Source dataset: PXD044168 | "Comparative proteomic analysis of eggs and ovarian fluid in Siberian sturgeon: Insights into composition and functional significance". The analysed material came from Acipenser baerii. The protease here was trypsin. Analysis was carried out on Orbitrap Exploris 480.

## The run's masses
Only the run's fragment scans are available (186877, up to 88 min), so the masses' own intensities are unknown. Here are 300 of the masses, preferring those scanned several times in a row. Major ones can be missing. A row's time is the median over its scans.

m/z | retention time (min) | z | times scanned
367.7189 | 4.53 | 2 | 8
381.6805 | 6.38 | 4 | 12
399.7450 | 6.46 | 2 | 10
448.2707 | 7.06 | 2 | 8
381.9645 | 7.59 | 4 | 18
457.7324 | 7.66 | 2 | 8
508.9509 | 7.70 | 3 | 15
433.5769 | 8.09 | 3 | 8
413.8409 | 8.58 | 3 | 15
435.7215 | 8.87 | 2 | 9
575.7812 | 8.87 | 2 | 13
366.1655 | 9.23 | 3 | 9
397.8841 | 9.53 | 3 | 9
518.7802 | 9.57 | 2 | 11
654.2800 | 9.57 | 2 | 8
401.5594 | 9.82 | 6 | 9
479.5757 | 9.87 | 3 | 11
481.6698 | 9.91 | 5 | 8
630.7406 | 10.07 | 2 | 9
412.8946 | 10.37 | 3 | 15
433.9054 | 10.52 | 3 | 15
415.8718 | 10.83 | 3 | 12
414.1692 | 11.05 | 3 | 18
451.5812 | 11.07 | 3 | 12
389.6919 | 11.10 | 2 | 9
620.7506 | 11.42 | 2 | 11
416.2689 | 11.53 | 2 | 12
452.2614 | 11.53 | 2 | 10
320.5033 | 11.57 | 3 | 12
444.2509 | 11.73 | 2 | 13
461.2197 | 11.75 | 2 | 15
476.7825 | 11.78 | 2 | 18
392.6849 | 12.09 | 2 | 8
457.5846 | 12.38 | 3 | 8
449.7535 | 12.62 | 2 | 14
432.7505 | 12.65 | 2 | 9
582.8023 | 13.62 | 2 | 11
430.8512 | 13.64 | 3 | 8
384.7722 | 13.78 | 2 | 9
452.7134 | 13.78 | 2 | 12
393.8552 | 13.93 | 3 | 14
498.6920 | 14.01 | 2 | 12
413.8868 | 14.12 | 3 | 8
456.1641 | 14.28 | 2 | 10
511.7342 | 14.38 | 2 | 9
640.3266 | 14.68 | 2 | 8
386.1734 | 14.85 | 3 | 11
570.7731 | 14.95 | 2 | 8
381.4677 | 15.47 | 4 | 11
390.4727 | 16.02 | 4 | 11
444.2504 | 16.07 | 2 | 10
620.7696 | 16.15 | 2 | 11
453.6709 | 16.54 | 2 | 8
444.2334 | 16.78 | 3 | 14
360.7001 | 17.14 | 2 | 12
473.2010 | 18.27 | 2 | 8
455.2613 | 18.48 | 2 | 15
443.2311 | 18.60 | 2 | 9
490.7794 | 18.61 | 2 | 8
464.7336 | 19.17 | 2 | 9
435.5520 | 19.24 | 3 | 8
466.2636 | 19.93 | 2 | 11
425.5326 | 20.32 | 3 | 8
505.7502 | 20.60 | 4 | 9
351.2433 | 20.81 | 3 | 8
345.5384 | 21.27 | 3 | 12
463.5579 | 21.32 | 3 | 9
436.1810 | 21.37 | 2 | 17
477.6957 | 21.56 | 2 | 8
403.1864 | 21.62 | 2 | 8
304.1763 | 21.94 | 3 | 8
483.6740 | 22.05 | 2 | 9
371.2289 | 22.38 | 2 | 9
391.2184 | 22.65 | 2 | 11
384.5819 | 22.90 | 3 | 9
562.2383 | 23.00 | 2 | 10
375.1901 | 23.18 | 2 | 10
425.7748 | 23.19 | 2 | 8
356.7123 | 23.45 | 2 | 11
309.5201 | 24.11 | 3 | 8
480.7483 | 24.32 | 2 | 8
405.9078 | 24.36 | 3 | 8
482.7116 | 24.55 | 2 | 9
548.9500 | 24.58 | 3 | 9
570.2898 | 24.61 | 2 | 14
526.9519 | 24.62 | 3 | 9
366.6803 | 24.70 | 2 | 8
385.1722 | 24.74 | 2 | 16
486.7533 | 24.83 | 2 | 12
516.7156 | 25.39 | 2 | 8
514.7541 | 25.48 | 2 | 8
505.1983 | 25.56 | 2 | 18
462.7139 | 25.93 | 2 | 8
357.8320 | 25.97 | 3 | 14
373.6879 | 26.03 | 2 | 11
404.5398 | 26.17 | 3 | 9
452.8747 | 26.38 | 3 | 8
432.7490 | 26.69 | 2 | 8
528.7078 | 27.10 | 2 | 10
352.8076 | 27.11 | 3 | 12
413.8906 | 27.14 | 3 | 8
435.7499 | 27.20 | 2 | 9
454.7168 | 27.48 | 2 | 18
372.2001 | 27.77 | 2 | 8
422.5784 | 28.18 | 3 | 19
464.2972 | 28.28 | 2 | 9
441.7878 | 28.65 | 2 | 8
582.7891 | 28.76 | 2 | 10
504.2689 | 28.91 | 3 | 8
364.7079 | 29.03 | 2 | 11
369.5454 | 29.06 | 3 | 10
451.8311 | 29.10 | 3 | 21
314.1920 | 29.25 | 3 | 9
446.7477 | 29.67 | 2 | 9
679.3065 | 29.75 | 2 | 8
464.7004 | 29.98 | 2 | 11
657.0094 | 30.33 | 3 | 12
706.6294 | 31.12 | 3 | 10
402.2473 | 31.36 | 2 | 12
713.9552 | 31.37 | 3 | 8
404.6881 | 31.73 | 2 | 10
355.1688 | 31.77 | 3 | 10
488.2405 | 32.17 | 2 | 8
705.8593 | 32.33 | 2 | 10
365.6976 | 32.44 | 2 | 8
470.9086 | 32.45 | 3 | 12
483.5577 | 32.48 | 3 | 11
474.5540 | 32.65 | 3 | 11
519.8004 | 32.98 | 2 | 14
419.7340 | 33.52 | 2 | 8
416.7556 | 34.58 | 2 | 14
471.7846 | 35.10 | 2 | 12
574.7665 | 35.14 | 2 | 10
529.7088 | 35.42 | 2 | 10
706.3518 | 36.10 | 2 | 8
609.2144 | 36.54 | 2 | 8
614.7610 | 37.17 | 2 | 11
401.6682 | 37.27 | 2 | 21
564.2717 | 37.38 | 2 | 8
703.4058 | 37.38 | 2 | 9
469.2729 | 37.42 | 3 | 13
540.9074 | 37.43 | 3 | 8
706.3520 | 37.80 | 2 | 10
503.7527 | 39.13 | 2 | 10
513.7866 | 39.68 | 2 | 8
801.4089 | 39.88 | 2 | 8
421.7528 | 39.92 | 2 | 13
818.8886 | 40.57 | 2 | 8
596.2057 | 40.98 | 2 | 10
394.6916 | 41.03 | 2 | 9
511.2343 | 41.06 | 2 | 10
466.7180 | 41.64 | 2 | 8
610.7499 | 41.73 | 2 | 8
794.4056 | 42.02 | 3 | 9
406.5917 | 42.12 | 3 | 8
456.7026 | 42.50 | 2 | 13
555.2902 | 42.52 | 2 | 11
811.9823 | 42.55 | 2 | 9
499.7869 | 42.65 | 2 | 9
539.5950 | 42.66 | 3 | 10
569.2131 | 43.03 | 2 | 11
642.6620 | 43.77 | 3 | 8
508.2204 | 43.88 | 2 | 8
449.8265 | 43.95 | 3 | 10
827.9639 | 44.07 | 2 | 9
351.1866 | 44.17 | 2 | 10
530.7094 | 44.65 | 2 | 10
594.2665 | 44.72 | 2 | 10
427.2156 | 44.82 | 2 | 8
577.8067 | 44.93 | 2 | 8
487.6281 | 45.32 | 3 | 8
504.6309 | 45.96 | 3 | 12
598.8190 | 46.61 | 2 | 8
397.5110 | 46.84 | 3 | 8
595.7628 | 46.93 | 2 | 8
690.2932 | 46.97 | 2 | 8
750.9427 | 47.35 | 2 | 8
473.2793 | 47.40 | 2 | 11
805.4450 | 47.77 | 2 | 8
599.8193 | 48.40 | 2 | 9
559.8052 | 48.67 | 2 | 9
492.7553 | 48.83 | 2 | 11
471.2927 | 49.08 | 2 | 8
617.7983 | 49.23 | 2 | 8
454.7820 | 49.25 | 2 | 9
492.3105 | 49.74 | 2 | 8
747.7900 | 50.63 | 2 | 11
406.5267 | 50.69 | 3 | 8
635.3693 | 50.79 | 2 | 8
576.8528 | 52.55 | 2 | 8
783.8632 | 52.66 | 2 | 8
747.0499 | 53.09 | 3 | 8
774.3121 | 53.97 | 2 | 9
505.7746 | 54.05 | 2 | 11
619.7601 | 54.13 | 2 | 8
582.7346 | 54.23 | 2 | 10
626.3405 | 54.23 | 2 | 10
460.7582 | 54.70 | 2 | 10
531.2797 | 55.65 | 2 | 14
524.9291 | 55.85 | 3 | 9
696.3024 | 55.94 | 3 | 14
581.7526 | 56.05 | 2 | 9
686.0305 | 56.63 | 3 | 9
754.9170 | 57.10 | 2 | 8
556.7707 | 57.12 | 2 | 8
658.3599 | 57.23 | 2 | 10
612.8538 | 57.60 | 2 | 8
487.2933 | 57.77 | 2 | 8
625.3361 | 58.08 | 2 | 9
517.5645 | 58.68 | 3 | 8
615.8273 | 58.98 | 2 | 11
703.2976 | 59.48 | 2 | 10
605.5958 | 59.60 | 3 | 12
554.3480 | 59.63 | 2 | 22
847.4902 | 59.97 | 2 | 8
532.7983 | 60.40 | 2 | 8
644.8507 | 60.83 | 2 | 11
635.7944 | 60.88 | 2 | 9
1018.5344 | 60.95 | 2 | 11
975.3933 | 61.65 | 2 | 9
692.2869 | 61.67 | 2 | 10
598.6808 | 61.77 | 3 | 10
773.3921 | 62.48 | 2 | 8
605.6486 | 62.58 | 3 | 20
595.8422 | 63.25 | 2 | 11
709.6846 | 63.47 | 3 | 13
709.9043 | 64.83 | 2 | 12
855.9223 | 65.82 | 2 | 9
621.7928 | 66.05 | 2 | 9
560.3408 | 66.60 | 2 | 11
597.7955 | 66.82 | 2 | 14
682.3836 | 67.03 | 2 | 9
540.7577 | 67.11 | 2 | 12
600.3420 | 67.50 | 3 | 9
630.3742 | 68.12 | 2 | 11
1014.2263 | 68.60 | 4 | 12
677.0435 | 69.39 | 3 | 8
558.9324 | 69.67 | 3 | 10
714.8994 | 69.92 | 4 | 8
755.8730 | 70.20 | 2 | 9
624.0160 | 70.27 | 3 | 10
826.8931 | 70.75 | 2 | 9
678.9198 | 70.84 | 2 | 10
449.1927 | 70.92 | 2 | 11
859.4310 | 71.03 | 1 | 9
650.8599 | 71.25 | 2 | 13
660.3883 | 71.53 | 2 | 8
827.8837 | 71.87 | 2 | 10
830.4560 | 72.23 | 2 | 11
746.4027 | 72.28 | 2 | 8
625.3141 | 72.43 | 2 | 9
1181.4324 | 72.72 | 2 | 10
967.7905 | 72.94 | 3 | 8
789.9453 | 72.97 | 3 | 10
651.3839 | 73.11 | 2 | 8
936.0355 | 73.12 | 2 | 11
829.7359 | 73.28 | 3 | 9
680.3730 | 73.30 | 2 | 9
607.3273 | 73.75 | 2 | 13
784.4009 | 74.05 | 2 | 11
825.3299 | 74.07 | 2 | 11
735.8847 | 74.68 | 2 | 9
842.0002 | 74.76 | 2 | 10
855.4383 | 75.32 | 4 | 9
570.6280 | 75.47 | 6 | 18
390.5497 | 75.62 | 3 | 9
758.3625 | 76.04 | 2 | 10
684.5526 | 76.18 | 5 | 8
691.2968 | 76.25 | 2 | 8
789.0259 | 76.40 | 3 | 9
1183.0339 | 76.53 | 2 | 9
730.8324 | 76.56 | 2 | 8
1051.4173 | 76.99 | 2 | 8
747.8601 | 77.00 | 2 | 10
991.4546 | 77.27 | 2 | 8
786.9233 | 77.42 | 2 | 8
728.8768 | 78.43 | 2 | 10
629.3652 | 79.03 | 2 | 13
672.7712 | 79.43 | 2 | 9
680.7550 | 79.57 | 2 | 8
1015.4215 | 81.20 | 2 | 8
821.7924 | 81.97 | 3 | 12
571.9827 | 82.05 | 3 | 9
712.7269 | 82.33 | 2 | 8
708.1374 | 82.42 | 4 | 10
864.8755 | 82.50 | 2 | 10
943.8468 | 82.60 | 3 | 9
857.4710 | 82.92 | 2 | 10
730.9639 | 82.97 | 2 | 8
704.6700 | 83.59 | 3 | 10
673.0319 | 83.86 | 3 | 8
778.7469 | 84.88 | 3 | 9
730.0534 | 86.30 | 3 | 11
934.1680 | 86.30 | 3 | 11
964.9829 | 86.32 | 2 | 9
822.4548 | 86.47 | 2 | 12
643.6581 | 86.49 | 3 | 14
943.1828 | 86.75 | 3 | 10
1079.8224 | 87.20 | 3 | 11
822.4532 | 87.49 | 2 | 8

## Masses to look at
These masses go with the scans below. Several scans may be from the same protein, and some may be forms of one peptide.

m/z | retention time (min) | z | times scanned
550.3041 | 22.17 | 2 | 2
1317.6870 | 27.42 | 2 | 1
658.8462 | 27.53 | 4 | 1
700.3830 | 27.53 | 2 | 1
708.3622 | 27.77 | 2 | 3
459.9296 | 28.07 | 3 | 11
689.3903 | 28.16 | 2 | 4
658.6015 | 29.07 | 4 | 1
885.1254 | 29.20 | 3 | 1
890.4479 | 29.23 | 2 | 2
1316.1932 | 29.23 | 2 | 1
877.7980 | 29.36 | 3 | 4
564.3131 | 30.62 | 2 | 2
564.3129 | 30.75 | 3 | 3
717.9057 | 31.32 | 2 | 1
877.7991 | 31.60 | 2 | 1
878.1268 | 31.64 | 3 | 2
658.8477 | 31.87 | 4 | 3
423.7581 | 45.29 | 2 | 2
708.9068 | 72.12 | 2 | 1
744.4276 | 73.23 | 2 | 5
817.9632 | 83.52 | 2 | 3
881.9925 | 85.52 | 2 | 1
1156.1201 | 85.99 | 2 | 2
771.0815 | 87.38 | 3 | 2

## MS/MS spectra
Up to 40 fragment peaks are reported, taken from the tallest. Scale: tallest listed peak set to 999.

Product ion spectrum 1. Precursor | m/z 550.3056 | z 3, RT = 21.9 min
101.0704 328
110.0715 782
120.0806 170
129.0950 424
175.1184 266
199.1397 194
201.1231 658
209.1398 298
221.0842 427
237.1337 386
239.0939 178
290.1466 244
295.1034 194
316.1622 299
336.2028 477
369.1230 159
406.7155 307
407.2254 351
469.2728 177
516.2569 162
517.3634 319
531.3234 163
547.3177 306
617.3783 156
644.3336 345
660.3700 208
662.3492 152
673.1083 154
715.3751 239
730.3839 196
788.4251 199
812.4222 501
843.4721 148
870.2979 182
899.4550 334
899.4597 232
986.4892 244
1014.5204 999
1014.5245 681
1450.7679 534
Assignments:
101.0704 → immonium Q
110.0715 → immonium H
175.1184 → y1
290.1466 → y2
336.2028 → b3
531.3234 → y4
617.3783 → b6-H2O
660.3700 → y5
788.4251 → y6
843.4721 → b8-H2O
899.4597 → y7-H2O
1014.5204 → y8
1450.7679 → y12
Top candidate: VVHVTVPEQELKN[Deamidated]R (99%)
From: Vitellogenin (E1AW13, Acipenser baerii)

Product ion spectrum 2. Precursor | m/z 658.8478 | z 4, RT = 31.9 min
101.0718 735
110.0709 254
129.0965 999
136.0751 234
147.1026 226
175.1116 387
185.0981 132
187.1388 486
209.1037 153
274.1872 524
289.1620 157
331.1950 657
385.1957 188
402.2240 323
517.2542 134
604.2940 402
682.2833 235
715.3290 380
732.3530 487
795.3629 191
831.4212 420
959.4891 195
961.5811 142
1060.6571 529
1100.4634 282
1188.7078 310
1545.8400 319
Assignments:
101.0718 → immonium Q
110.0709 → immonium H
331.1950 → y3
517.2542 → y5
604.2940 → y6
715.3290 → y7-NH3
732.3530 → y7
831.4212 → y8
959.4891 → y9
961.5811 → b8
1060.6571 → b9
1188.7078 → b10
1545.8400 → b13
Top candidate: IKEVLQHLVQNN[Deamidated]QQQVQSDAPSK (45%) / IKEVLQHLVQN[Deamidated]NQQQVQSDAPSK (25%) / IKEVLQHLVQNNQ[Deamidated]QQVQSDAPSK (10%)
From: Vitellogenin (E1AW13, Acipenser baerii)

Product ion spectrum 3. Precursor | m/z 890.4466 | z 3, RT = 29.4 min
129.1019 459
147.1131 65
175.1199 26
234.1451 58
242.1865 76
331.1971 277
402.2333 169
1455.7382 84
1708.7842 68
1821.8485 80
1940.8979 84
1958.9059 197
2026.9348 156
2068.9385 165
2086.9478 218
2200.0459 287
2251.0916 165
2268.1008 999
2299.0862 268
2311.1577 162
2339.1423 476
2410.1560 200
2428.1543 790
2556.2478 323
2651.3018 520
Assignments:
129.1019 → y1-H2O
147.1131 → y1
234.1451 → y2
242.1865 → b2
331.1971 → y3
402.2333 → y4
1821.8485 → y16
1940.8979 → y17-H2O
1958.9059 → y17
2068.9385 → y18-H2O
2086.9478 → y18
2200.0459 → y19
2251.0916 → b19-NH3
2268.1008 → b19
2299.0862 → y20
2311.1577 → a20
2339.1423 → b20
2410.1560 → y21-H2O
2428.1543 → y21
2556.2478 → y22
Top candidate: IKEVLQHLVQNNQQQVQSDAPSK, carrying a calcium ion in place of two protons (+37.947 Da) at an undetermined site (90%)
From: Vitellogenin (E1AW13, Acipenser baerii)

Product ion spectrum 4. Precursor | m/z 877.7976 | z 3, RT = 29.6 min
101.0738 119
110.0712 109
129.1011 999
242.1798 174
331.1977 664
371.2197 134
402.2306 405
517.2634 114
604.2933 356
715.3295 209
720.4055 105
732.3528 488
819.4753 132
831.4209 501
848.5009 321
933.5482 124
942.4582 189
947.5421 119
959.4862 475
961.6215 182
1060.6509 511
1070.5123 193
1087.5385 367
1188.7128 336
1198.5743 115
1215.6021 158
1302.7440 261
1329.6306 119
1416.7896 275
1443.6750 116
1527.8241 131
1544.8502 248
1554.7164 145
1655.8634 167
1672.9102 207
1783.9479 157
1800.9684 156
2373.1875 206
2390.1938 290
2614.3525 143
Relative to scan 3, the neutral mass is about 37.95 Da lighter. The peaks in common include scan 3's y3 and y4. Moved by the same mass: scan 3's y21 to 2390.1938.
Assignments:
110.0712 → immonium H
129.1011 → y1-H2O
331.1977 → y3
402.2306 → y4
517.2634 → y5
604.2933 → y6
715.3295 → y7-NH3
732.3528 → y7
831.4209 → y8
848.5009 → b7
942.4582 → y9-NH3
959.4862 → y9
1060.6509 → b9
1070.5123 → y10-NH3
1087.5385 → y10
1188.7128 → b10
1198.5743 → y11-NH3
1215.6021 → y11
1302.7440 → b11
1329.6306 → y12
1416.7896 → b12
1443.6750 → y13
1527.8241 → b13-NH3
1544.8502 → b13
1554.7164 → y14-NH3
1655.8634 → b14-NH3
1672.9102 → b14
1783.9479 → b15-NH3
1800.9684 → b15
2373.1875 → y21-NH3
2390.1938 → y21
Top candidate: IKEVLQHLVQNNQQQVQSDAPSK (98%)
From: Vitellogenin (E1AW13, Acipenser baerii)

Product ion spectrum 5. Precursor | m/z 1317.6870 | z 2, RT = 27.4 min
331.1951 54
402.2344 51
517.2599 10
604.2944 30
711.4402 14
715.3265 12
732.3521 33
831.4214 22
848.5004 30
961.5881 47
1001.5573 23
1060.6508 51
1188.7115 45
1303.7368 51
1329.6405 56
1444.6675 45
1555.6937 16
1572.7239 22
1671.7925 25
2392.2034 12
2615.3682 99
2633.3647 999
Assignments:
331.1951 → y3
402.2344 → y4
517.2599 → y5
604.2944 → y6
711.4402 → b6
715.3265 → y7-NH3
732.3521 → y7
831.4214 → y8
848.5004 → b7
961.5881 → b8
1060.6508 → b9
1188.7115 → b10
1303.7368 → b11
1329.6405 → y12
1444.6675 → y13
1555.6937 → y14-NH3
1572.7239 → y14
1671.7925 → y15
Top candidate: IKEVLQHLVQN[Deamidated]NQQQVQSDAPSK via the M+2 peak (90%)
From: Vitellogenin (E1AW13, Acipenser baerii)

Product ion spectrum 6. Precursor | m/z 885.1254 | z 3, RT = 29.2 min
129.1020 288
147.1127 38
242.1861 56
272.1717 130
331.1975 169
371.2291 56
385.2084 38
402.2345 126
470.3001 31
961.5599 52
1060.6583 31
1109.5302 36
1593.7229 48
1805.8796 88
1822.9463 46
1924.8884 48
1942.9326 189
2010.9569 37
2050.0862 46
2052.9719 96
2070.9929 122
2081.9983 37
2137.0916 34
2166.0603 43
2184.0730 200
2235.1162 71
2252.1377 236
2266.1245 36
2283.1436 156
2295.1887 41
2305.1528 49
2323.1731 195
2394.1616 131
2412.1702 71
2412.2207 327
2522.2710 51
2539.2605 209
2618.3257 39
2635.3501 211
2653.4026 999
Assignments: none made
Top candidate: unidentified

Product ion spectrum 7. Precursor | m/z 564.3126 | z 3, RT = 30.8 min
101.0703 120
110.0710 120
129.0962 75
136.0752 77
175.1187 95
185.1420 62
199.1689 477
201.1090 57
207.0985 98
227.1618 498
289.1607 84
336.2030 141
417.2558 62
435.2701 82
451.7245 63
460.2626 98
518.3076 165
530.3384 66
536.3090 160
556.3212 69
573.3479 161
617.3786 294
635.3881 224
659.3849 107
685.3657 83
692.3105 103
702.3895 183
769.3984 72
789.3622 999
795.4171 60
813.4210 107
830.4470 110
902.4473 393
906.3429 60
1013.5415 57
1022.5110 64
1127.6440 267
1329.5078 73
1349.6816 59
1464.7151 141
Against scan 1, the neutral mass is about 42.02 Da heavier. The peaks in common include that scan's b3 and y1. Moved by the same mass: that scan's y4 to 573.3479, y5 to 702.3895, y6 to 830.4470.
Assignments:
101.0703 → immonium Q
110.0710 → immonium H
175.1187 → y1
289.1607 → y2
336.2030 → b3
417.2558 → b4-H2O
435.2701 → b4
460.2626 → y3
518.3076 → b5-H2O
556.3212 → y4-NH3
573.3479 → y4
617.3786 → b6-H2O
635.3881 → b6
685.3657 → y5-NH3
702.3895 → y5
813.4210 → y6-NH3
830.4470 → y6
Top candidate: VVHVTVPEQELK[Carbamyl]NR (90%)
From: Vitellogenin (E1AW13, Acipenser baerii)

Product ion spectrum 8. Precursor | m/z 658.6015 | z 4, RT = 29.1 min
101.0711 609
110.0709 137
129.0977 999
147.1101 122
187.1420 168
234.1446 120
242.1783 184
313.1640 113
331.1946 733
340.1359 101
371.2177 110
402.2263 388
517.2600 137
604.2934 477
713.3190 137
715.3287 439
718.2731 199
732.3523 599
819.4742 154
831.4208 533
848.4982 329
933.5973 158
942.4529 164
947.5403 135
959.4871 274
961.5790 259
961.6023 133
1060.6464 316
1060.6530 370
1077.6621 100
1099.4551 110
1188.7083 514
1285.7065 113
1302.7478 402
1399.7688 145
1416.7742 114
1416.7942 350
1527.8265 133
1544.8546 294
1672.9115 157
The same neutral mass as scan 4, in a different charge state. Shared peaks include scan 4's b13, b14, y3, y5, y6, y7, y8 and y9.
Assignments:
101.0711 → immonium Q
110.0709 → immonium H
147.1101 → y1
234.1446 → y2
331.1946 → y3
517.2600 → y5
604.2934 → y6
715.3287 → y7-NH3
732.3523 → y7
831.4208 → y8
848.4982 → b7
942.4529 → y9-NH3
959.4871 → y9
961.5790 → b8
1060.6530 → b9
1188.7083 → b10
1302.7478 → b11
1399.7688 → b12-NH3
1416.7942 → b12
1527.8265 → b13-NH3
1544.8546 → b13
1672.9115 → b14
Top candidate: IKEVLQHLVQNNQQQVQSDAPSK (98%)
From: Vitellogenin (E1AW13, Acipenser baerii)

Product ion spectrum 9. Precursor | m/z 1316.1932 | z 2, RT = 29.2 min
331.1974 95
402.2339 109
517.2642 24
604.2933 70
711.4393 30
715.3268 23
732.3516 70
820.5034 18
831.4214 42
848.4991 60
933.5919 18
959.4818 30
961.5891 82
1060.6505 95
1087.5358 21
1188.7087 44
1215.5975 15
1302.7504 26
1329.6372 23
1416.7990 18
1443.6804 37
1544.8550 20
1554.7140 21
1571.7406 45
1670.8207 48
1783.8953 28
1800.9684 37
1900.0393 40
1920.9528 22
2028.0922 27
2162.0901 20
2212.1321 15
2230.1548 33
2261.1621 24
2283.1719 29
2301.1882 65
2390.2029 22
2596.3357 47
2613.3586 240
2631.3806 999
Same neutral mass as scan 4, at another charge and at about the same time. Recurring here: scan 4's y7, y8, y9, y10, y11, y12, y13 and y21.
Assignments:
331.1974 → y3
402.2339 → y4
517.2642 → y5
604.2933 → y6
711.4393 → b6
715.3268 → y7-NH3
732.3516 → y7
820.5034 → a7
831.4214 → y8
848.4991 → b7
933.5919 → a8
959.4818 → y9
961.5891 → b8
1060.6505 → b9
1087.5358 → y10
1188.7087 → b10
1215.5975 → y11
1302.7504 → b11
1329.6372 → y12
1416.7990 → b12
1443.6804 → y13
1544.8550 → b13
1554.7140 → y14-NH3
1571.7406 → y14
1670.8207 → y15
1783.8953 → y16
1800.9684 → b15
1900.0393 → b16
1920.9528 → y17
2028.0922 → b17
2162.0901 → y19
2212.1321 → b19-H2O
2230.1548 → b19
2261.1621 → y20
2283.1719 → b20-H2O
2301.1882 → b20
2390.2029 → y21
2631.3806 → precursor
Top candidate: IKEVLQHLVQNNQQQVQSDAPSK (99%)
From: Vitellogenin (E1AW13, Acipenser baerii)

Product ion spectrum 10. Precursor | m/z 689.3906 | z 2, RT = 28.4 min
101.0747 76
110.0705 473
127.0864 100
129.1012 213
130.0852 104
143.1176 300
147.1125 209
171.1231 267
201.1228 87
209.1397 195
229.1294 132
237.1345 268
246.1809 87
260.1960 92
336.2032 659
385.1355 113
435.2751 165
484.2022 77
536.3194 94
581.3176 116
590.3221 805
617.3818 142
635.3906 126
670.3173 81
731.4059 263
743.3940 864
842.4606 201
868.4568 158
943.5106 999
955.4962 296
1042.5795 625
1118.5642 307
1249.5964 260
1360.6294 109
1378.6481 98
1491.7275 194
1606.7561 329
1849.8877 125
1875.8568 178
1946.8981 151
Compared with scan 1, the neutral mass is about 271.13 Da lighter. Recurring here: scan 1's b3. Moved by the same mass: that scan's y4 to 260.1960 (y2 here), y8 to 743.3940 (y6 here).
Assignments:
110.0705 → immonium H
129.1012 → y1-H2O
130.0852 → y1-NH3
147.1125 → y1
201.1228 → internal-VT
209.1397 → internal-VH-CO
237.1345 → internal-VH
260.1960 → y2
336.2032 → b3
435.2751 → b4
484.2022 → internal-PEQE
536.3194 → b5
581.3176 → y10-H2O++
590.3221 → y10++
617.3818 → b6-H2O
635.3906 → b6
743.3940 → y6
842.4606 → y7
943.5106 → y8
1042.5795 → y9
Top candidate: VVHVTVPEQELK (99%)
From: Vitellogenin (E1AW13, Acipenser baerii)

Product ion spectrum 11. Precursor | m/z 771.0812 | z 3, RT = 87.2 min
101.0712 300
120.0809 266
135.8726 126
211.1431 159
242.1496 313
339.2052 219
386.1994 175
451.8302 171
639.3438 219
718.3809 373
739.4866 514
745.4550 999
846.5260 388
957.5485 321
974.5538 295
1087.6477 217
Assignments:
101.0712 → immonium Q
120.0809 → immonium F
211.1431 → internal-PI
242.1496 → internal-IQ
339.2052 → internal-PIQ
386.1994 → b4
745.4550 → y6
957.5485 → y8-NH3
974.5538 → y8
1087.6477 → y9
Top candidate: GSIQYQFASEILQTPIQLFK (60%)
From: Vitellogenin (E1AW13, Acipenser baerii), if the peptide is right

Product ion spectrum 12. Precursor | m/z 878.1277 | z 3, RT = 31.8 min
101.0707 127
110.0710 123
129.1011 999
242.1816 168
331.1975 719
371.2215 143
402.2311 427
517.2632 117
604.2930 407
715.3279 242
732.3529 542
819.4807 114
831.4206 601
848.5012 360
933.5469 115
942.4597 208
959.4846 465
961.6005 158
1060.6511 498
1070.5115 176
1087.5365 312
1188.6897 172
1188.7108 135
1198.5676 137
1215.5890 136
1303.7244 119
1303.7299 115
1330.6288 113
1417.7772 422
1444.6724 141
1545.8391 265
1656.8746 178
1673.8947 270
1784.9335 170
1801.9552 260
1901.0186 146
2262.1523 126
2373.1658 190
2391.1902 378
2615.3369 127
Against scan 8, this peptide measures about 0.98 Da heavier. The peaks in common include scan 8's b9, b10, y3, y5, y6, y7, y8 and y9. Shifted by that mass: scan 8's b12 to 1417.7772, b13 to 1545.8391, b14 to 1673.8947.
Assignments:
101.0707 → immonium Q
110.0710 → immonium H
129.1011 → y1-H2O
331.1975 → y3
402.2311 → y4
517.2632 → y5
604.2930 → y6
715.3279 → y7-NH3
732.3529 → y7
831.4206 → y8
848.5012 → b7
942.4597 → y9-NH3
959.4846 → y9
1060.6511 → b9
1070.5115 → y10-NH3
1087.5365 → y10
1188.7108 → b10
1198.5676 → y11-NH3
1215.5890 → y11
1330.6288 → y12
1417.7772 → b12
1444.6724 → y13
1545.8391 → b13
1656.8746 → b14-NH3
1673.8947 → b14
1784.9335 → b15-NH3
1801.9552 → b15
1901.0186 → b16
2262.1523 → y20
2373.1658 → y21-H2O
2391.1902 → y21
Top candidate: IKEVLQHLVQNN[Deamidated]QQQVQSDAPSK (75%) / IKEVLQHLVQN[Deamidated]NQQQVQSDAPSK (20%)
The doubt is over which residue is modified.
From: Vitellogenin (E1AW13, Acipenser baerii)

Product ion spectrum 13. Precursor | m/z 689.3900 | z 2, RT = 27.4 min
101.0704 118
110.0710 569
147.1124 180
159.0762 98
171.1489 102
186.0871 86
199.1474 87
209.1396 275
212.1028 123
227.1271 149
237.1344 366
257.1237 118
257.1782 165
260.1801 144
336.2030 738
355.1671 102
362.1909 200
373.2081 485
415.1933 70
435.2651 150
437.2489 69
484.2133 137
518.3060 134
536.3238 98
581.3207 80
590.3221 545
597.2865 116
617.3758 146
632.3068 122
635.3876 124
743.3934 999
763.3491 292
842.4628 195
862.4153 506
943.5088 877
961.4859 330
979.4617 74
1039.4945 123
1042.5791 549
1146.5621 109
The same precursor as scan 10. Recurring here: scan 10's b5, b6, y1, y6, y7, y8, y9 and y10++.
Assignments:
101.0704 → immonium Q
110.0710 → immonium H
147.1124 → y1
171.1489 → a2
209.1396 → internal-VH-CO
237.1344 → internal-VH
336.2030 → b3
437.2489 → internal-VHVT
518.3060 → b5-H2O
536.3238 → b5
581.3207 → y10-H2O++
590.3221 → y10++
597.2865 → internal-PEQEL
617.3758 → b6-H2O
635.3876 → b6
743.3934 → y6
842.4628 → y7
943.5088 → y8
1042.5791 → y9
Top candidate: VVHVTVPEQELK (99%)
From: Vitellogenin (E1AW13, Acipenser baerii)
Likely co-fragmented peptide: ASAGQVVMMQPEK (2+), giving b2 159.0762, y3 373.2081, b5 415.1933, y5 632.3068, y6 763.3491, y7 862.4153, y8 961.4859, y10 1146.5621

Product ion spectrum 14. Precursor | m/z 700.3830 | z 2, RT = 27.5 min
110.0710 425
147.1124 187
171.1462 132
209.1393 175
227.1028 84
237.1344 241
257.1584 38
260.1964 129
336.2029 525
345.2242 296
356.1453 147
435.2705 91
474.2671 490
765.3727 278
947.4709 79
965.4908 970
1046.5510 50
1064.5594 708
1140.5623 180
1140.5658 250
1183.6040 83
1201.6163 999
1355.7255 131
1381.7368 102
Against scan 10, this peptide measures about 21.98 Da heavier. Shared peaks include scan 10's b3, b4, y1 and y2. Moved by the same mass: that scan's y6 to 765.3727, y8 to 965.4908, y9 to 1064.5594.
Assignments:
110.0710 → immonium H
147.1124 → y1
171.1462 → a2
209.1393 → internal-VH-CO
237.1344 → internal-VH
260.1964 → y2
336.2029 → b3
435.2705 → b4
765.3727 → y6
947.4709 → y8-H2O
965.4908 → y8
1046.5510 → y9-H2O
1064.5594 → y9
1140.5658 → b10
1183.6040 → y10-H2O
1201.6163 → y10
Top candidate: VVHVTVPEQELK with a sodium ion in place of a proton (+21.982 Da); the site is not settled (90%)
From: Vitellogenin (E1AW13, Acipenser baerii)

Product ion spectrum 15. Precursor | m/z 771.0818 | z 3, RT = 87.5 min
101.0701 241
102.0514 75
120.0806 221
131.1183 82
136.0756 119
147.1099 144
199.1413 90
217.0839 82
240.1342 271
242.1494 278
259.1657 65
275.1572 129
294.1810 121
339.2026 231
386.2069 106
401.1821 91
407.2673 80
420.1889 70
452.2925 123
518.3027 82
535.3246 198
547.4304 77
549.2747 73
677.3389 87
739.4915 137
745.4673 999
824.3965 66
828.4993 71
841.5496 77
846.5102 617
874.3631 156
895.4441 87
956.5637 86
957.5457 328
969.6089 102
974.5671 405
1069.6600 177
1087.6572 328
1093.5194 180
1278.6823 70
Assignments:
101.0701 → immonium Q
120.0806 → immonium F
136.0756 → immonium Y
147.1099 → y1
217.0839 → internal-SE
240.1342 → b3-H2O
242.1494 → internal-IQ
294.1810 → y2
339.2026 → internal-PIQ
386.2069 → b4
407.2673 → y3
420.1889 → internal-QYQ
518.3027 → y4-NH3
535.3246 → y4
549.2747 → b5
745.4673 → y6
824.3965 → b7
828.4993 → y7-H2O
846.5102 → y7
895.4441 → b8
956.5637 → y8-H2O
957.5457 → y8-NH3
974.5671 → y8
1069.6600 → y9-H2O
1087.6572 → y9
Top candidate: GSIQYQFASEILQTPIQLFK (99%)
From: Vitellogenin (E1AW13, Acipenser baerii)

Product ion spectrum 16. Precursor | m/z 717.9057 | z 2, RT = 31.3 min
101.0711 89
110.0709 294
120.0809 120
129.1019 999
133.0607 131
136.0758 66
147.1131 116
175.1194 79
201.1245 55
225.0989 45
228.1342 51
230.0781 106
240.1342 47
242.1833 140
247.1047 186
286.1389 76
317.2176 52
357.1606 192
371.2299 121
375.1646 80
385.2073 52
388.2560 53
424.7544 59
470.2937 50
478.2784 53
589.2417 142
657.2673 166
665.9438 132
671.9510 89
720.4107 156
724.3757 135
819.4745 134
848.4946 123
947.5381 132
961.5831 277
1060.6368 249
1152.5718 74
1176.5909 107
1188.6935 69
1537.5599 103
Relative to scan 4, this peptide measures about 1196.57 Da lighter. The peaks in common include scan 4's b7, b9 and b10. Shifted by that mass: that scan's y12 to 133.0607 (y1 here), y13 to 247.1047 (y2 here).
Assignments:
101.0711 → immonium Q
110.0709 → immonium H
133.0607 → y1
230.0781 → y2-NH3
242.1833 → b2
247.1047 → y2
371.2299 → b3
375.1646 → y3
424.7544 → b7++
470.2937 → b4
478.2784 → internal-VLQH
724.3757 → y6
848.4946 → b7
961.5831 → b8
1060.6368 → b9
1176.5909 → y10-NH3
1188.6935 → b10
Top candidate: IKEVLQHLVQNN (99%)
From: Vitellogenin (E1AW13, Acipenser baerii)

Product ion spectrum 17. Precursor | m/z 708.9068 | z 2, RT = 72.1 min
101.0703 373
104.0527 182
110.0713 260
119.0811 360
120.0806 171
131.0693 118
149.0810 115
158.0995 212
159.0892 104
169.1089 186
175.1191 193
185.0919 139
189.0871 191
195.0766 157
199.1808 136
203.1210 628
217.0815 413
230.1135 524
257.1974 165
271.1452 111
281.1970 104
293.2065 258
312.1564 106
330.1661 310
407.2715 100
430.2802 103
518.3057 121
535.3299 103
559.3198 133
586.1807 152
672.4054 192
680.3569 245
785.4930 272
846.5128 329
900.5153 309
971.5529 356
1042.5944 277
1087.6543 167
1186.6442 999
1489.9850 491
Relative to scan 15, this peptide measures about 894.42 Da lighter. The peaks in common include that scan's y3, y4, y7 and y9.
Assignments:
101.0703 → immonium Q
120.0806 → immonium F
189.0871 → a2
217.0815 → b2
312.1564 → b3-H2O
330.1661 → b3
407.2715 → y3
518.3057 → y4-NH3
535.3299 → y4
846.5128 → y7
1087.6543 → y9
Top candidate: SEILQTPIQLFK (75%)
From: Vitellogenin (E1AW13, Acipenser baerii), if the peptide is right

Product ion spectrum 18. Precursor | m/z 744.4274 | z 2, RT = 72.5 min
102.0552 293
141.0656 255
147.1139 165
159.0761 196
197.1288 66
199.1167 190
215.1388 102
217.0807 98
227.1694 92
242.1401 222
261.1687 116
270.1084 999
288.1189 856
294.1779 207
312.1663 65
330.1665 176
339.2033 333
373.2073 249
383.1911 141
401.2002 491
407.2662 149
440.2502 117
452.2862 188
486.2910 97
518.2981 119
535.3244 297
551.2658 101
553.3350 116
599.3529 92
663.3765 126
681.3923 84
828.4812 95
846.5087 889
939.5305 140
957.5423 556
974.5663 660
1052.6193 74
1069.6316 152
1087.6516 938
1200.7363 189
Against scan 15, this peptide measures about 823.38 Da lighter. Shared peaks include scan 15's y1, y2, y3, y4, y7, y8 and y9.
Assignments:
102.0552 → immonium E
141.0656 → b2-H2O
147.1139 → y1
159.0761 → b2
217.0807 → internal-SE
270.1084 → b3-H2O
288.1189 → b3
294.1779 → y2
330.1665 → internal-SEI
339.2033 → internal-PIQ
373.2073 → a4
383.1911 → b4-H2O
401.2002 → b4
407.2662 → y3
440.2502 → internal-LQTP
452.2862 → internal-PIQL
518.2981 → y4-NH3
535.3244 → y4
599.3529 → internal-PIQLF
846.5087 → y7
957.5423 → y8-NH3
974.5663 → y8
1069.6316 → y9-H2O
1087.6516 → y9
1200.7363 → y10
Top candidate: ASEILQTPIQLFK (99%)
From: Vitellogenin (E1AW13, Acipenser baerii)

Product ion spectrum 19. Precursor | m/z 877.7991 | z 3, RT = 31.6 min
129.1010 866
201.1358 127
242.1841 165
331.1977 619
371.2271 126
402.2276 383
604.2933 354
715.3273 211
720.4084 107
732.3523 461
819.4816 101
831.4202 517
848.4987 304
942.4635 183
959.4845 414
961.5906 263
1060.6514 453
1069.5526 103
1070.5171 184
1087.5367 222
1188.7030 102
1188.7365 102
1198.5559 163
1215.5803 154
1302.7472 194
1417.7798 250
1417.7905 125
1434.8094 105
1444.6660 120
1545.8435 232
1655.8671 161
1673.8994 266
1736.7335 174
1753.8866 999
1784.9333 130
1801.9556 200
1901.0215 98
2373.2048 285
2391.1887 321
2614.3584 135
The same neutral mass as scan 8, at another charge, but 3 min later. The peaks in common include that scan's b9, b10, b11, y3, y6, y7, y8 and y9.
Assignments:
129.1010 → y1-H2O
242.1841 → b2
331.1977 → y3
371.2271 → b3
402.2276 → y4
604.2933 → y6
715.3273 → y7-NH3
732.3523 → y7
831.4202 → y8
848.4987 → b7
942.4635 → y9-NH3
959.4845 → y9
961.5906 → b8
1060.6514 → b9
1070.5171 → y10-NH3
1087.5367 → y10
1188.7030 → b10
1198.5559 → y11-NH3
1215.5803 → y11
1302.7472 → b11
1655.8671 → b14-NH3
2373.2048 → y21-NH3
Top candidate: IKEVLQHLVQNNQQQVQSDAPSK (99%)
From: Vitellogenin (E1AW13, Acipenser baerii)

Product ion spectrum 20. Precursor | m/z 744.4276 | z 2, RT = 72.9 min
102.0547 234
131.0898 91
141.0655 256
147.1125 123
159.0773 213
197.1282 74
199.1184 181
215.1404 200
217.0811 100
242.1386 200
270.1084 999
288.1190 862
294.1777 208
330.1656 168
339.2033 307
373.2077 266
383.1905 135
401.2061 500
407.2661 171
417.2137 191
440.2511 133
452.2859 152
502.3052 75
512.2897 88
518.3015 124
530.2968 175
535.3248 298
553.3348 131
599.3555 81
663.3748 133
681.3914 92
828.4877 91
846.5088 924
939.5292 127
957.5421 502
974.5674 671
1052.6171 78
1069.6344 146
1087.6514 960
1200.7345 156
Same precursor as scan 18 and at about the same time. The peaks in common include that scan's y1, y2, y3, y4, y7, y8, y9 and y10.
Assignments:
102.0547 → immonium E
141.0655 → b2-H2O
147.1125 → y1
159.0773 → b2
217.0811 → internal-SE
270.1084 → b3-H2O
288.1190 → b3
294.1777 → y2
330.1656 → internal-SEI
339.2033 → internal-PIQ
373.2077 → a4
383.1905 → b4-H2O
401.2061 → b4
407.2661 → y3
440.2511 → internal-LQTP
452.2859 → internal-PIQL
502.3052 → internal-IQLF
518.3015 → y4-NH3
535.3248 → y4
599.3555 → internal-PIQLF
846.5088 → y7
957.5421 → y8-NH3
974.5674 → y8
1069.6344 → y9-H2O
1087.6514 → y9
1200.7345 → y10
Top candidate: ASEILQTPIQLFK (98%)
From: Vitellogenin (E1AW13, Acipenser baerii)

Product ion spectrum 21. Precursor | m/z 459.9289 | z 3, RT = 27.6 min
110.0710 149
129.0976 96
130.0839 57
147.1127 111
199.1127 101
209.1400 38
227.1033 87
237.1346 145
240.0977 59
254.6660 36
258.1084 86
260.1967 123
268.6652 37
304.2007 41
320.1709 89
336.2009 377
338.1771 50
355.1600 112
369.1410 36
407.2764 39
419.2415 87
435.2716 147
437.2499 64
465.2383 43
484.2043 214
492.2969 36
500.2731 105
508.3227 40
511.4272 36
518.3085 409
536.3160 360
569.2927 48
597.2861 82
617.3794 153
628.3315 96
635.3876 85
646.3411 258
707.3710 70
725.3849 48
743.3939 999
The same neutral mass as scan 13, at another charge and at about the same time. Shared peaks include scan 13's b3, b5, b6, y1 and y6.
Assignments:
110.0710 → immonium H
130.0839 → y1-NH3
147.1127 → y1
209.1400 → internal-VH-CO
227.1033 → internal-PE
237.1346 → internal-VH
240.0977 → internal-EQ-H2O
258.1084 → internal-EQ
260.1967 → y2
268.6652 → b5++
336.2009 → b3
355.1600 → internal-PEQ
407.2764 → a4
435.2716 → b4
437.2499 → internal-VHVT
484.2043 → internal-PEQE
500.2731 → y4-NH3
508.3227 → a5
518.3085 → b5-H2O
536.3160 → b5
597.2861 → internal-PEQEL
617.3794 → b6-H2O
628.3315 → y5-H2O
635.3876 → b6
646.3411 → y5
725.3849 → y6-H2O
743.3939 → y6
Top candidate: VVHVTVPEQELK (99%)
From: Vitellogenin (E1AW13, Acipenser baerii)

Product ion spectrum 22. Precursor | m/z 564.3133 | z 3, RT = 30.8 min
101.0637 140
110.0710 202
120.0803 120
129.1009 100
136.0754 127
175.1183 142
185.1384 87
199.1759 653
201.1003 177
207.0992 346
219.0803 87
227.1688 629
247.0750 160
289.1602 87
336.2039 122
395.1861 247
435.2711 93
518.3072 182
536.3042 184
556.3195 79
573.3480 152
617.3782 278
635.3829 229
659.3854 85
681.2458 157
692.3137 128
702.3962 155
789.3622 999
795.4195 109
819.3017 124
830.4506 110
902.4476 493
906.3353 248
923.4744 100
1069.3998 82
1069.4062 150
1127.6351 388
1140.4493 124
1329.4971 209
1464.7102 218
Same precursor as scan 7 and at about the same time. Shared peaks include scan 7's b3, b4, b6, y1, y2, y4, y5 and y6.
Assignments:
110.0710 → immonium H
175.1183 → y1
289.1602 → y2
336.2039 → b3
435.2711 → b4
518.3072 → b5-H2O
556.3195 → y4-NH3
573.3480 → y4
617.3782 → b6-H2O
635.3829 → b6
702.3962 → y5
830.4506 → y6
Top candidate: VVHVTVPEQELK[Carbamyl]NR (90%)
From: Vitellogenin (E1AW13, Acipenser baerii)

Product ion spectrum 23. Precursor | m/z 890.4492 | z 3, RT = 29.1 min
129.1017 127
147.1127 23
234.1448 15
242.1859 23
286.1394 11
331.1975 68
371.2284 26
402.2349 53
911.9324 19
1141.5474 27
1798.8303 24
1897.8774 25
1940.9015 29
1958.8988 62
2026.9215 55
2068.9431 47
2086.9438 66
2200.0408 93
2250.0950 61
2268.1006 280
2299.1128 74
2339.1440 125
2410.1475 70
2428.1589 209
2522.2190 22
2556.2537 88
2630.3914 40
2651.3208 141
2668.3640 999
Assignments:
129.1017 → y1-H2O
147.1127 → y1
234.1448 → y2
242.1859 → b2
331.1975 → y3
371.2284 → b3
402.2349 → y4
1141.5474 → y20-NH3++
1940.9015 → y17-H2O
1958.8988 → y17
2068.9431 → y18-H2O
2086.9438 → y18
2200.0408 → y19
2250.0950 → b19-H2O
2268.1006 → b19
2299.1128 → y20
2339.1440 → b20
2410.1475 → y21-H2O
2428.1589 → y21
2556.2537 → y22
Top candidate: IKEVLQHLVQNNQQQVQSDAPSK plus a calcium ion in place of two protons (+37.947 Da), site not determined (40%)
From: Vitellogenin (E1AW13, Acipenser baerii), if the peptide is right

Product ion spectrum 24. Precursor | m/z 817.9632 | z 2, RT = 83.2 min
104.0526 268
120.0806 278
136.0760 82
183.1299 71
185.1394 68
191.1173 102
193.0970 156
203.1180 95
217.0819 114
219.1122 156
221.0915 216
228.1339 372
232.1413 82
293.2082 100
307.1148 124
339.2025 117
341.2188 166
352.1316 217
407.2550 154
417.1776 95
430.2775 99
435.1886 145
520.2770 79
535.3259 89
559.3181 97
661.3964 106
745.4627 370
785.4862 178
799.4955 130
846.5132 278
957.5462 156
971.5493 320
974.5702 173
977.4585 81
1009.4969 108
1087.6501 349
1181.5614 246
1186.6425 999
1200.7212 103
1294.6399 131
Relative to scan 20, this peptide measures about 147.07 Da heavier. Recurring here: scan 20's y4, y7, y8 and y9. Moved by the same mass: that scan's b3 to 435.1886 (b4 here).
Assignments:
120.0806 → immonium F
191.1173 → a2
219.1122 → b2
339.2025 → internal-PIQ
417.1776 → b4-H2O
435.1886 → b4
535.3259 → y4
745.4627 → y6
846.5132 → y7
957.5462 → y8-NH3
974.5702 → y8
1087.6501 → y9
Top candidate: FASEILQTPIQLFK (99%)
From: Vitellogenin (E1AW13, Acipenser baerii)

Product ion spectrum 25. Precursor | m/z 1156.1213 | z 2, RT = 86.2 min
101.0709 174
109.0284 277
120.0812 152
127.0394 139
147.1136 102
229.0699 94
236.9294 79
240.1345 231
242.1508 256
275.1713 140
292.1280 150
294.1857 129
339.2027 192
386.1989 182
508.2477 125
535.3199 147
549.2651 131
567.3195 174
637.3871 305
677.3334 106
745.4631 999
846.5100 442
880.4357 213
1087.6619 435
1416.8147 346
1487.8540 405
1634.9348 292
Same neutral mass as scan 15, at another charge. Shared peaks include scan 15's b4, b5, y1, y2, y4, y6, y7 and y9.
Assignments:
101.0709 → immonium Q
120.0812 → immonium F
147.1136 → y1
240.1345 → b3-H2O
242.1508 → internal-IQ
292.1280 → internal-QY
294.1857 → y2
339.2027 → internal-PIQ
386.1989 → b4
535.3199 → y4
549.2651 → b5
677.3334 → b6
745.4631 → y6
846.5100 → y7
1087.6619 → y9
1416.8147 → y12
1487.8540 → y13
1634.9348 → y14
Top candidate: GSIQYQFASEILQTPIQLFK (99%)
From: Vitellogenin (E1AW13, Acipenser baerii)

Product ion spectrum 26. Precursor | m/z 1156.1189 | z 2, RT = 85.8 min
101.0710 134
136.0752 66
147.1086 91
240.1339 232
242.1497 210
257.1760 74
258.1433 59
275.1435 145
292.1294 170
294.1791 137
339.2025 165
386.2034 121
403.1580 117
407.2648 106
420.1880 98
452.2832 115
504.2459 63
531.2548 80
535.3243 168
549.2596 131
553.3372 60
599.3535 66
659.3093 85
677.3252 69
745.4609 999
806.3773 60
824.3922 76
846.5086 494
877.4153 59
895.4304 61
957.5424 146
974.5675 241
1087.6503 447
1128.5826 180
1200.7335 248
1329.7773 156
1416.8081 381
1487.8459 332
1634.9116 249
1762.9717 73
Same neutral mass as scan 15, at another charge, but 2 min earlier. Recurring here: that scan's b8, y2, y3, y4, y6, y7, y8 and y9.
Assignments:
101.0710 → immonium Q
136.0752 → immonium Y
240.1339 → b3-H2O
242.1497 → internal-IQ
258.1433 → b3
292.1294 → internal-QY
294.1791 → y2
339.2025 → internal-PIQ
386.2034 → b4
407.2648 → y3
420.1880 → internal-QYQ
452.2832 → internal-PIQL
531.2548 → b5-H2O
535.3243 → y4
599.3535 → internal-PIQLF
659.3093 → b6-H2O
677.3252 → b6
745.4609 → y6
806.3773 → b7-H2O
824.3922 → b7
846.5086 → y7
877.4153 → b8-H2O
895.4304 → b8
957.5424 → y8-NH3
974.5675 → y8
1087.6503 → y9
1200.7335 → y10
1329.7773 → y11
1416.8081 → y12
1487.8459 → y13
1634.9116 → y14
1762.9717 → y15
Top candidate: GSIQYQFASEILQTPIQLFK (99%)
From: Vitellogenin (E1AW13, Acipenser baerii)

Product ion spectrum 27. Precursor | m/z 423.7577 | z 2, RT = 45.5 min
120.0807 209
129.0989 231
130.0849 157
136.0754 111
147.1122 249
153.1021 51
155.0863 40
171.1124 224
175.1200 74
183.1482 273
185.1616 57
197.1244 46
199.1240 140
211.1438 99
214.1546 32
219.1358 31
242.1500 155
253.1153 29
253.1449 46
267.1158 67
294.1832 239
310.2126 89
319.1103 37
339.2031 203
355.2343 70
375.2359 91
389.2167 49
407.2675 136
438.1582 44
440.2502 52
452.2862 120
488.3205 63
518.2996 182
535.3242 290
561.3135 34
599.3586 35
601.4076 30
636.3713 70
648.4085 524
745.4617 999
Against scan 18, the neutral mass is about 641.34 Da lighter. The peaks in common include scan 18's y1, y2, y3 and y4.
Assignments:
120.0807 → immonium F
130.0849 → y1-NH3
147.1122 → y1
171.1124 → a2
183.1482 → internal-PI-CO
211.1438 → internal-PI
214.1546 → internal-IQ-CO
242.1500 → internal-IQ
294.1832 → y2
339.2031 → internal-PIQ
355.2343 → internal-IQL
389.2167 → internal-QLF
407.2675 → y3
440.2502 → b4
452.2862 → internal-PIQL
518.2996 → y4-NH3
535.3242 → y4
599.3586 → internal-PIQLF
648.4085 → y5
745.4617 → y6
Top candidate: TPIQLFK (99%)
From: Vitellogenin (E1AW13, Acipenser baerii)

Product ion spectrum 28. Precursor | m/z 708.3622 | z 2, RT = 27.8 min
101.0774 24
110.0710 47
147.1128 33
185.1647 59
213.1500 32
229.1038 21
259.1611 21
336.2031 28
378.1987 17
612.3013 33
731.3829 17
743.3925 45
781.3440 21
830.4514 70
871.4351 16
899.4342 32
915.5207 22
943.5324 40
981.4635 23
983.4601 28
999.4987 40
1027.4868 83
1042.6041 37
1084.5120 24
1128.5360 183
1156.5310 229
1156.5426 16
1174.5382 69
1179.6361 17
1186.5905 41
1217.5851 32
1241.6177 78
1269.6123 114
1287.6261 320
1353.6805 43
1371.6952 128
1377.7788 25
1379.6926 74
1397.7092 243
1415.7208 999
Compared with scan 10, this peptide measures about 37.94 Da heavier. The peaks in common include that scan's b3 and y1. Moved by the same mass: that scan's y6 to 781.3440, y8 to 981.4635.
Assignments:
110.0710 → immonium H
147.1128 → y1
336.2031 → b3
781.3440 → y6
871.4351 → a8
899.4342 → b8
981.4635 → y8
999.4987 → a9
1027.4868 → b9
1128.5360 → a10
1156.5310 → b10
1217.5851 → y10
1241.6177 → a11
1269.6123 → b11
1415.7208 → precursor
Top candidate: VVHVTVPEQELK and a calcium ion in place of two protons (+37.947 Da), position not fixed by the fragments (90%)
From: Vitellogenin (E1AW13, Acipenser baerii)

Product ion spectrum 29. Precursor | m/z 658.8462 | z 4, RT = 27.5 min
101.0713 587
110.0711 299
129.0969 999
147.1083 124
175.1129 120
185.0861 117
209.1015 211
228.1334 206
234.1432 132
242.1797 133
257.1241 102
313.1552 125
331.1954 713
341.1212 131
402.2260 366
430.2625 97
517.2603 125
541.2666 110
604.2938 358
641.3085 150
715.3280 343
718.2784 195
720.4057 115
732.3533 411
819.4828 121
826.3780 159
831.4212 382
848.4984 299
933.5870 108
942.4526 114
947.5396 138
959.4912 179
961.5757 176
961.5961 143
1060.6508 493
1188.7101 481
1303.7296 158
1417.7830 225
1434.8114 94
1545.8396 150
Against scan 8, this peptide measures about 0.98 Da heavier. Recurring here: that scan's b10, y2, y3, y5, y6, y7, y8 and y9. Moved by the same mass: that scan's b11 to 1303.7296, b12 to 1417.7830, b13 to 1545.8396.
Assignments:
101.0713 → immonium Q
110.0711 → immonium H
228.1334 → internal-VQ
234.1432 → y2
257.1241 → internal-QQ
331.1954 → y3
517.2603 → y5
604.2938 → y6
641.3085 → y17+++
715.3280 → y7-NH3
732.3533 → y7
831.4212 → y8
848.4984 → b7
933.5870 → a8
942.4526 → y9-NH3
959.4912 → y9
961.5757 → b8
1060.6508 → b9
1188.7101 → b10
1303.7296 → b11
1417.7830 → b12
1545.8396 → b13
Top candidate: IKEVLQHLVQN[Deamidated]NQQQVQSDAPSK (55%) / IKEVLQHLVQNN[Deamidated]QQQVQSDAPSK (35%)
The doubt is over which residue is modified.
From: Vitellogenin (E1AW13, Acipenser baerii)

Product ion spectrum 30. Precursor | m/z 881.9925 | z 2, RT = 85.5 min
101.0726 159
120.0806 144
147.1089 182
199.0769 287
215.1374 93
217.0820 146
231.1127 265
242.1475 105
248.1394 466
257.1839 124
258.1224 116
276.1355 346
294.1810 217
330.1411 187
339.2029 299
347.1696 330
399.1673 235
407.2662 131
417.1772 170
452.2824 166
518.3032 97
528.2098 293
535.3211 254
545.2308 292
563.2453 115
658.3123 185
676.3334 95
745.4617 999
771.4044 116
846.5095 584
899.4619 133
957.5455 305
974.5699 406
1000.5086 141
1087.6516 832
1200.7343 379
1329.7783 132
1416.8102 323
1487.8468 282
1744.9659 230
Against scan 24, this peptide measures about 128.06 Da heavier. Recurring here: that scan's y4, y6, y7, y8 and y9. Shifted by that mass: that scan's b2 to 347.1696 (b3 here), b4 to 563.2453 (b5 here).
Assignments:
101.0726 → a1
120.0806 → immonium F
217.0820 → internal-SE
248.1394 → a2
258.1224 → b2-H2O
276.1355 → b2
294.1810 → y2
330.1411 → b3-NH3
339.2029 → internal-PIQ
347.1696 → b3
407.2662 → y3
417.1772 → b4-NH3
518.3032 → y4-NH3
535.3211 → y4
545.2308 → b5-H2O
563.2453 → b5
676.3334 → b6
745.4617 → y6
771.4044 → b7-H2O
846.5095 → y7
899.4619 → b8-H2O
957.5455 → y8-NH3
974.5699 → y8
1000.5086 → b9-H2O
1087.6516 → y9
1200.7343 → y10
1329.7783 → y11
1416.8102 → y12
1487.8468 → y13
Top candidate: QFASEILQTPIQLFK (99%)
From: Vitellogenin (E1AW13, Acipenser baerii)

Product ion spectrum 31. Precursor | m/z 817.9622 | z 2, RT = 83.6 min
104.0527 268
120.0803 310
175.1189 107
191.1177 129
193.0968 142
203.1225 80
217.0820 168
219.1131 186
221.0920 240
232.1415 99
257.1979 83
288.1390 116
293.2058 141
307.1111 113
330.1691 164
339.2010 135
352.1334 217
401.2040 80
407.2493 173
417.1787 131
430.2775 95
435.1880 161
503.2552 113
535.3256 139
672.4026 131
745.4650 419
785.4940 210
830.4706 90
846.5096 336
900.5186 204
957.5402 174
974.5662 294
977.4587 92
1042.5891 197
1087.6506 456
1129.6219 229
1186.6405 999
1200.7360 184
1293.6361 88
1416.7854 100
Same precursor as scan 24 and at about the same time. Shared peaks include that scan's b2, b4, y4, y6, y7, y8 and y9.
Assignments:
120.0803 → immonium F
191.1177 → a2
217.0820 → internal-SE
219.1131 → b2
330.1691 → internal-SEI
339.2010 → internal-PIQ
401.2040 → internal-ASEI
417.1787 → b4-H2O
435.1880 → b4
535.3256 → y4
745.4650 → y6
846.5096 → y7
957.5402 → y8-NH3
974.5662 → y8
1087.6506 → y9
1200.7360 → y10
Top candidate: FASEILQTPIQLFK (99%)
From: Vitellogenin (E1AW13, Acipenser baerii)

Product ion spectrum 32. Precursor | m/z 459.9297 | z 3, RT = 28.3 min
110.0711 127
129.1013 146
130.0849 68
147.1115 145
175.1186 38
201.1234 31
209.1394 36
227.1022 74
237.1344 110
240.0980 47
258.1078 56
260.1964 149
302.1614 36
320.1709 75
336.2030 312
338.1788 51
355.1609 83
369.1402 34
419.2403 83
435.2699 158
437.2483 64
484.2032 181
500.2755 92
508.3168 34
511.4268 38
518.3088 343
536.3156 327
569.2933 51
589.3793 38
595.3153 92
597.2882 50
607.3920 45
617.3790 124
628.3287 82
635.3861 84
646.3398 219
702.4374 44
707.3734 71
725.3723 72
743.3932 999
The same neutral mass as scan 10, at another charge and at about the same time. The peaks in common include scan 10's b3, b4, b5, b6, y1, y2 and y6.
Assignments:
110.0711 → immonium H
129.1013 → y1-H2O
130.0849 → y1-NH3
147.1115 → y1
201.1234 → internal-VT
209.1394 → internal-VH-CO
227.1022 → internal-PE
237.1344 → internal-VH
240.0980 → internal-EQ-H2O
258.1078 → internal-EQ
260.1964 → y2
320.1709 → internal-HVT-H2O
336.2030 → b3
338.1788 → internal-HVT
355.1609 → internal-PEQ
435.2699 → b4
437.2483 → internal-VHVT
484.2032 → internal-PEQE
500.2755 → y4-NH3
518.3088 → b5-H2O
536.3156 → b5
597.2882 → internal-PEQEL
607.3920 → a6
617.3790 → b6-H2O
628.3287 → y5-H2O
635.3861 → b6
646.3398 → y5
743.3932 → y6
Top candidate: VVHVTVPEQELK (99%)
From: Vitellogenin (E1AW13, Acipenser baerii)

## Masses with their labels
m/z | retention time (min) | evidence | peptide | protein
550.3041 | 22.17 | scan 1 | VVHVTVPEQELKN[Deamidated]R | Vitellogenin (E1AW13)
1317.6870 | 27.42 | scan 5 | IKEVLQHLVQN[Deamidated]NQQQVQSDAPSK via the M+2 peak | Vitellogenin (E1AW13)
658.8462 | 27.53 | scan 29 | IKEVLQHLVQN[Deamidated]NQQQVQSDAPSK (site uncertain) | Vitellogenin (E1AW13)
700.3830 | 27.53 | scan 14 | VVHVTVPEQELK with a sodium ion in place of a proton (+21.982 Da) (unlocalised) | Vitellogenin (E1AW13)
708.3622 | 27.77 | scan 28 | VVHVTVPEQELK plus a calcium ion in place of two protons (+37.947 Da), site not determined | Vitellogenin (E1AW13)
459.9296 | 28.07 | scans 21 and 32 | VVHVTVPEQELK | Vitellogenin (E1AW13)
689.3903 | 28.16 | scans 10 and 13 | VVHVTVPEQELK | Vitellogenin (E1AW13)
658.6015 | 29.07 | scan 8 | IKEVLQHLVQNNQQQVQSDAPSK | Vitellogenin (E1AW13)
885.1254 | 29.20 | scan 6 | unlabelled | -
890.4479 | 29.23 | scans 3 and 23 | IKEVLQHLVQNNQQQVQSDAPSK with a calcium ion in place of two protons (+37.947 Da) (unlocalised) | Vitellogenin (E1AW13)
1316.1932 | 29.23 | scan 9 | IKEVLQHLVQNNQQQVQSDAPSK | Vitellogenin (E1AW13)
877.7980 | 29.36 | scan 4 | IKEVLQHLVQNNQQQVQSDAPSK | Vitellogenin (E1AW13)
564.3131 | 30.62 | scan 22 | VVHVTVPEQELK[Carbamyl]NR | Vitellogenin (E1AW13)
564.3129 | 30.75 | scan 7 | VVHVTVPEQELK[Carbamyl]NR | Vitellogenin (E1AW13)
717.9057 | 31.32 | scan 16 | IKEVLQHLVQNN | Vitellogenin (E1AW13)
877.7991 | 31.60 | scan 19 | IKEVLQHLVQNNQQQVQSDAPSK | Vitellogenin (E1AW13)
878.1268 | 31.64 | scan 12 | IKEVLQHLVQNN[Deamidated]QQQVQSDAPSK (site uncertain) | Vitellogenin (E1AW13)
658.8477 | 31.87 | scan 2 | IKEVLQHLVQNN[Deamidated]QQQVQSDAPSK (uncertain) | Vitellogenin (E1AW13)
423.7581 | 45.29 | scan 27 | TPIQLFK | Vitellogenin (E1AW13)
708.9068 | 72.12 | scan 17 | SEILQTPIQLFK (uncertain) | Vitellogenin (E1AW13), if the peptide is right
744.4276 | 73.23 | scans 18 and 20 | ASEILQTPIQLFK | Vitellogenin (E1AW13)
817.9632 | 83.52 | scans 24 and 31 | FASEILQTPIQLFK | Vitellogenin (E1AW13)
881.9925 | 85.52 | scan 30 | QFASEILQTPIQLFK | Vitellogenin (E1AW13)
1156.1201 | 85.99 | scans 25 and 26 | GSIQYQFASEILQTPIQLFK | Vitellogenin (E1AW13)
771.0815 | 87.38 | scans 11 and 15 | GSIQYQFASEILQTPIQLFK | Vitellogenin (E1AW13)

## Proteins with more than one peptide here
- Scans 1, 2, 3, 4, 5, 7, 8, 9, 10, 12, 13, 14, 15, 16, 18, 19, 20, 21, 22, 24, 25, 26, 27, 28, 29, 30, 31 and 32: 9 peptides of Vitellogenin (E1AW13, Acipenser baerii). These scans cover residues 254-287 and 295-317 of its 1669 residues. Scans 11, 17 and 23 may belong here too.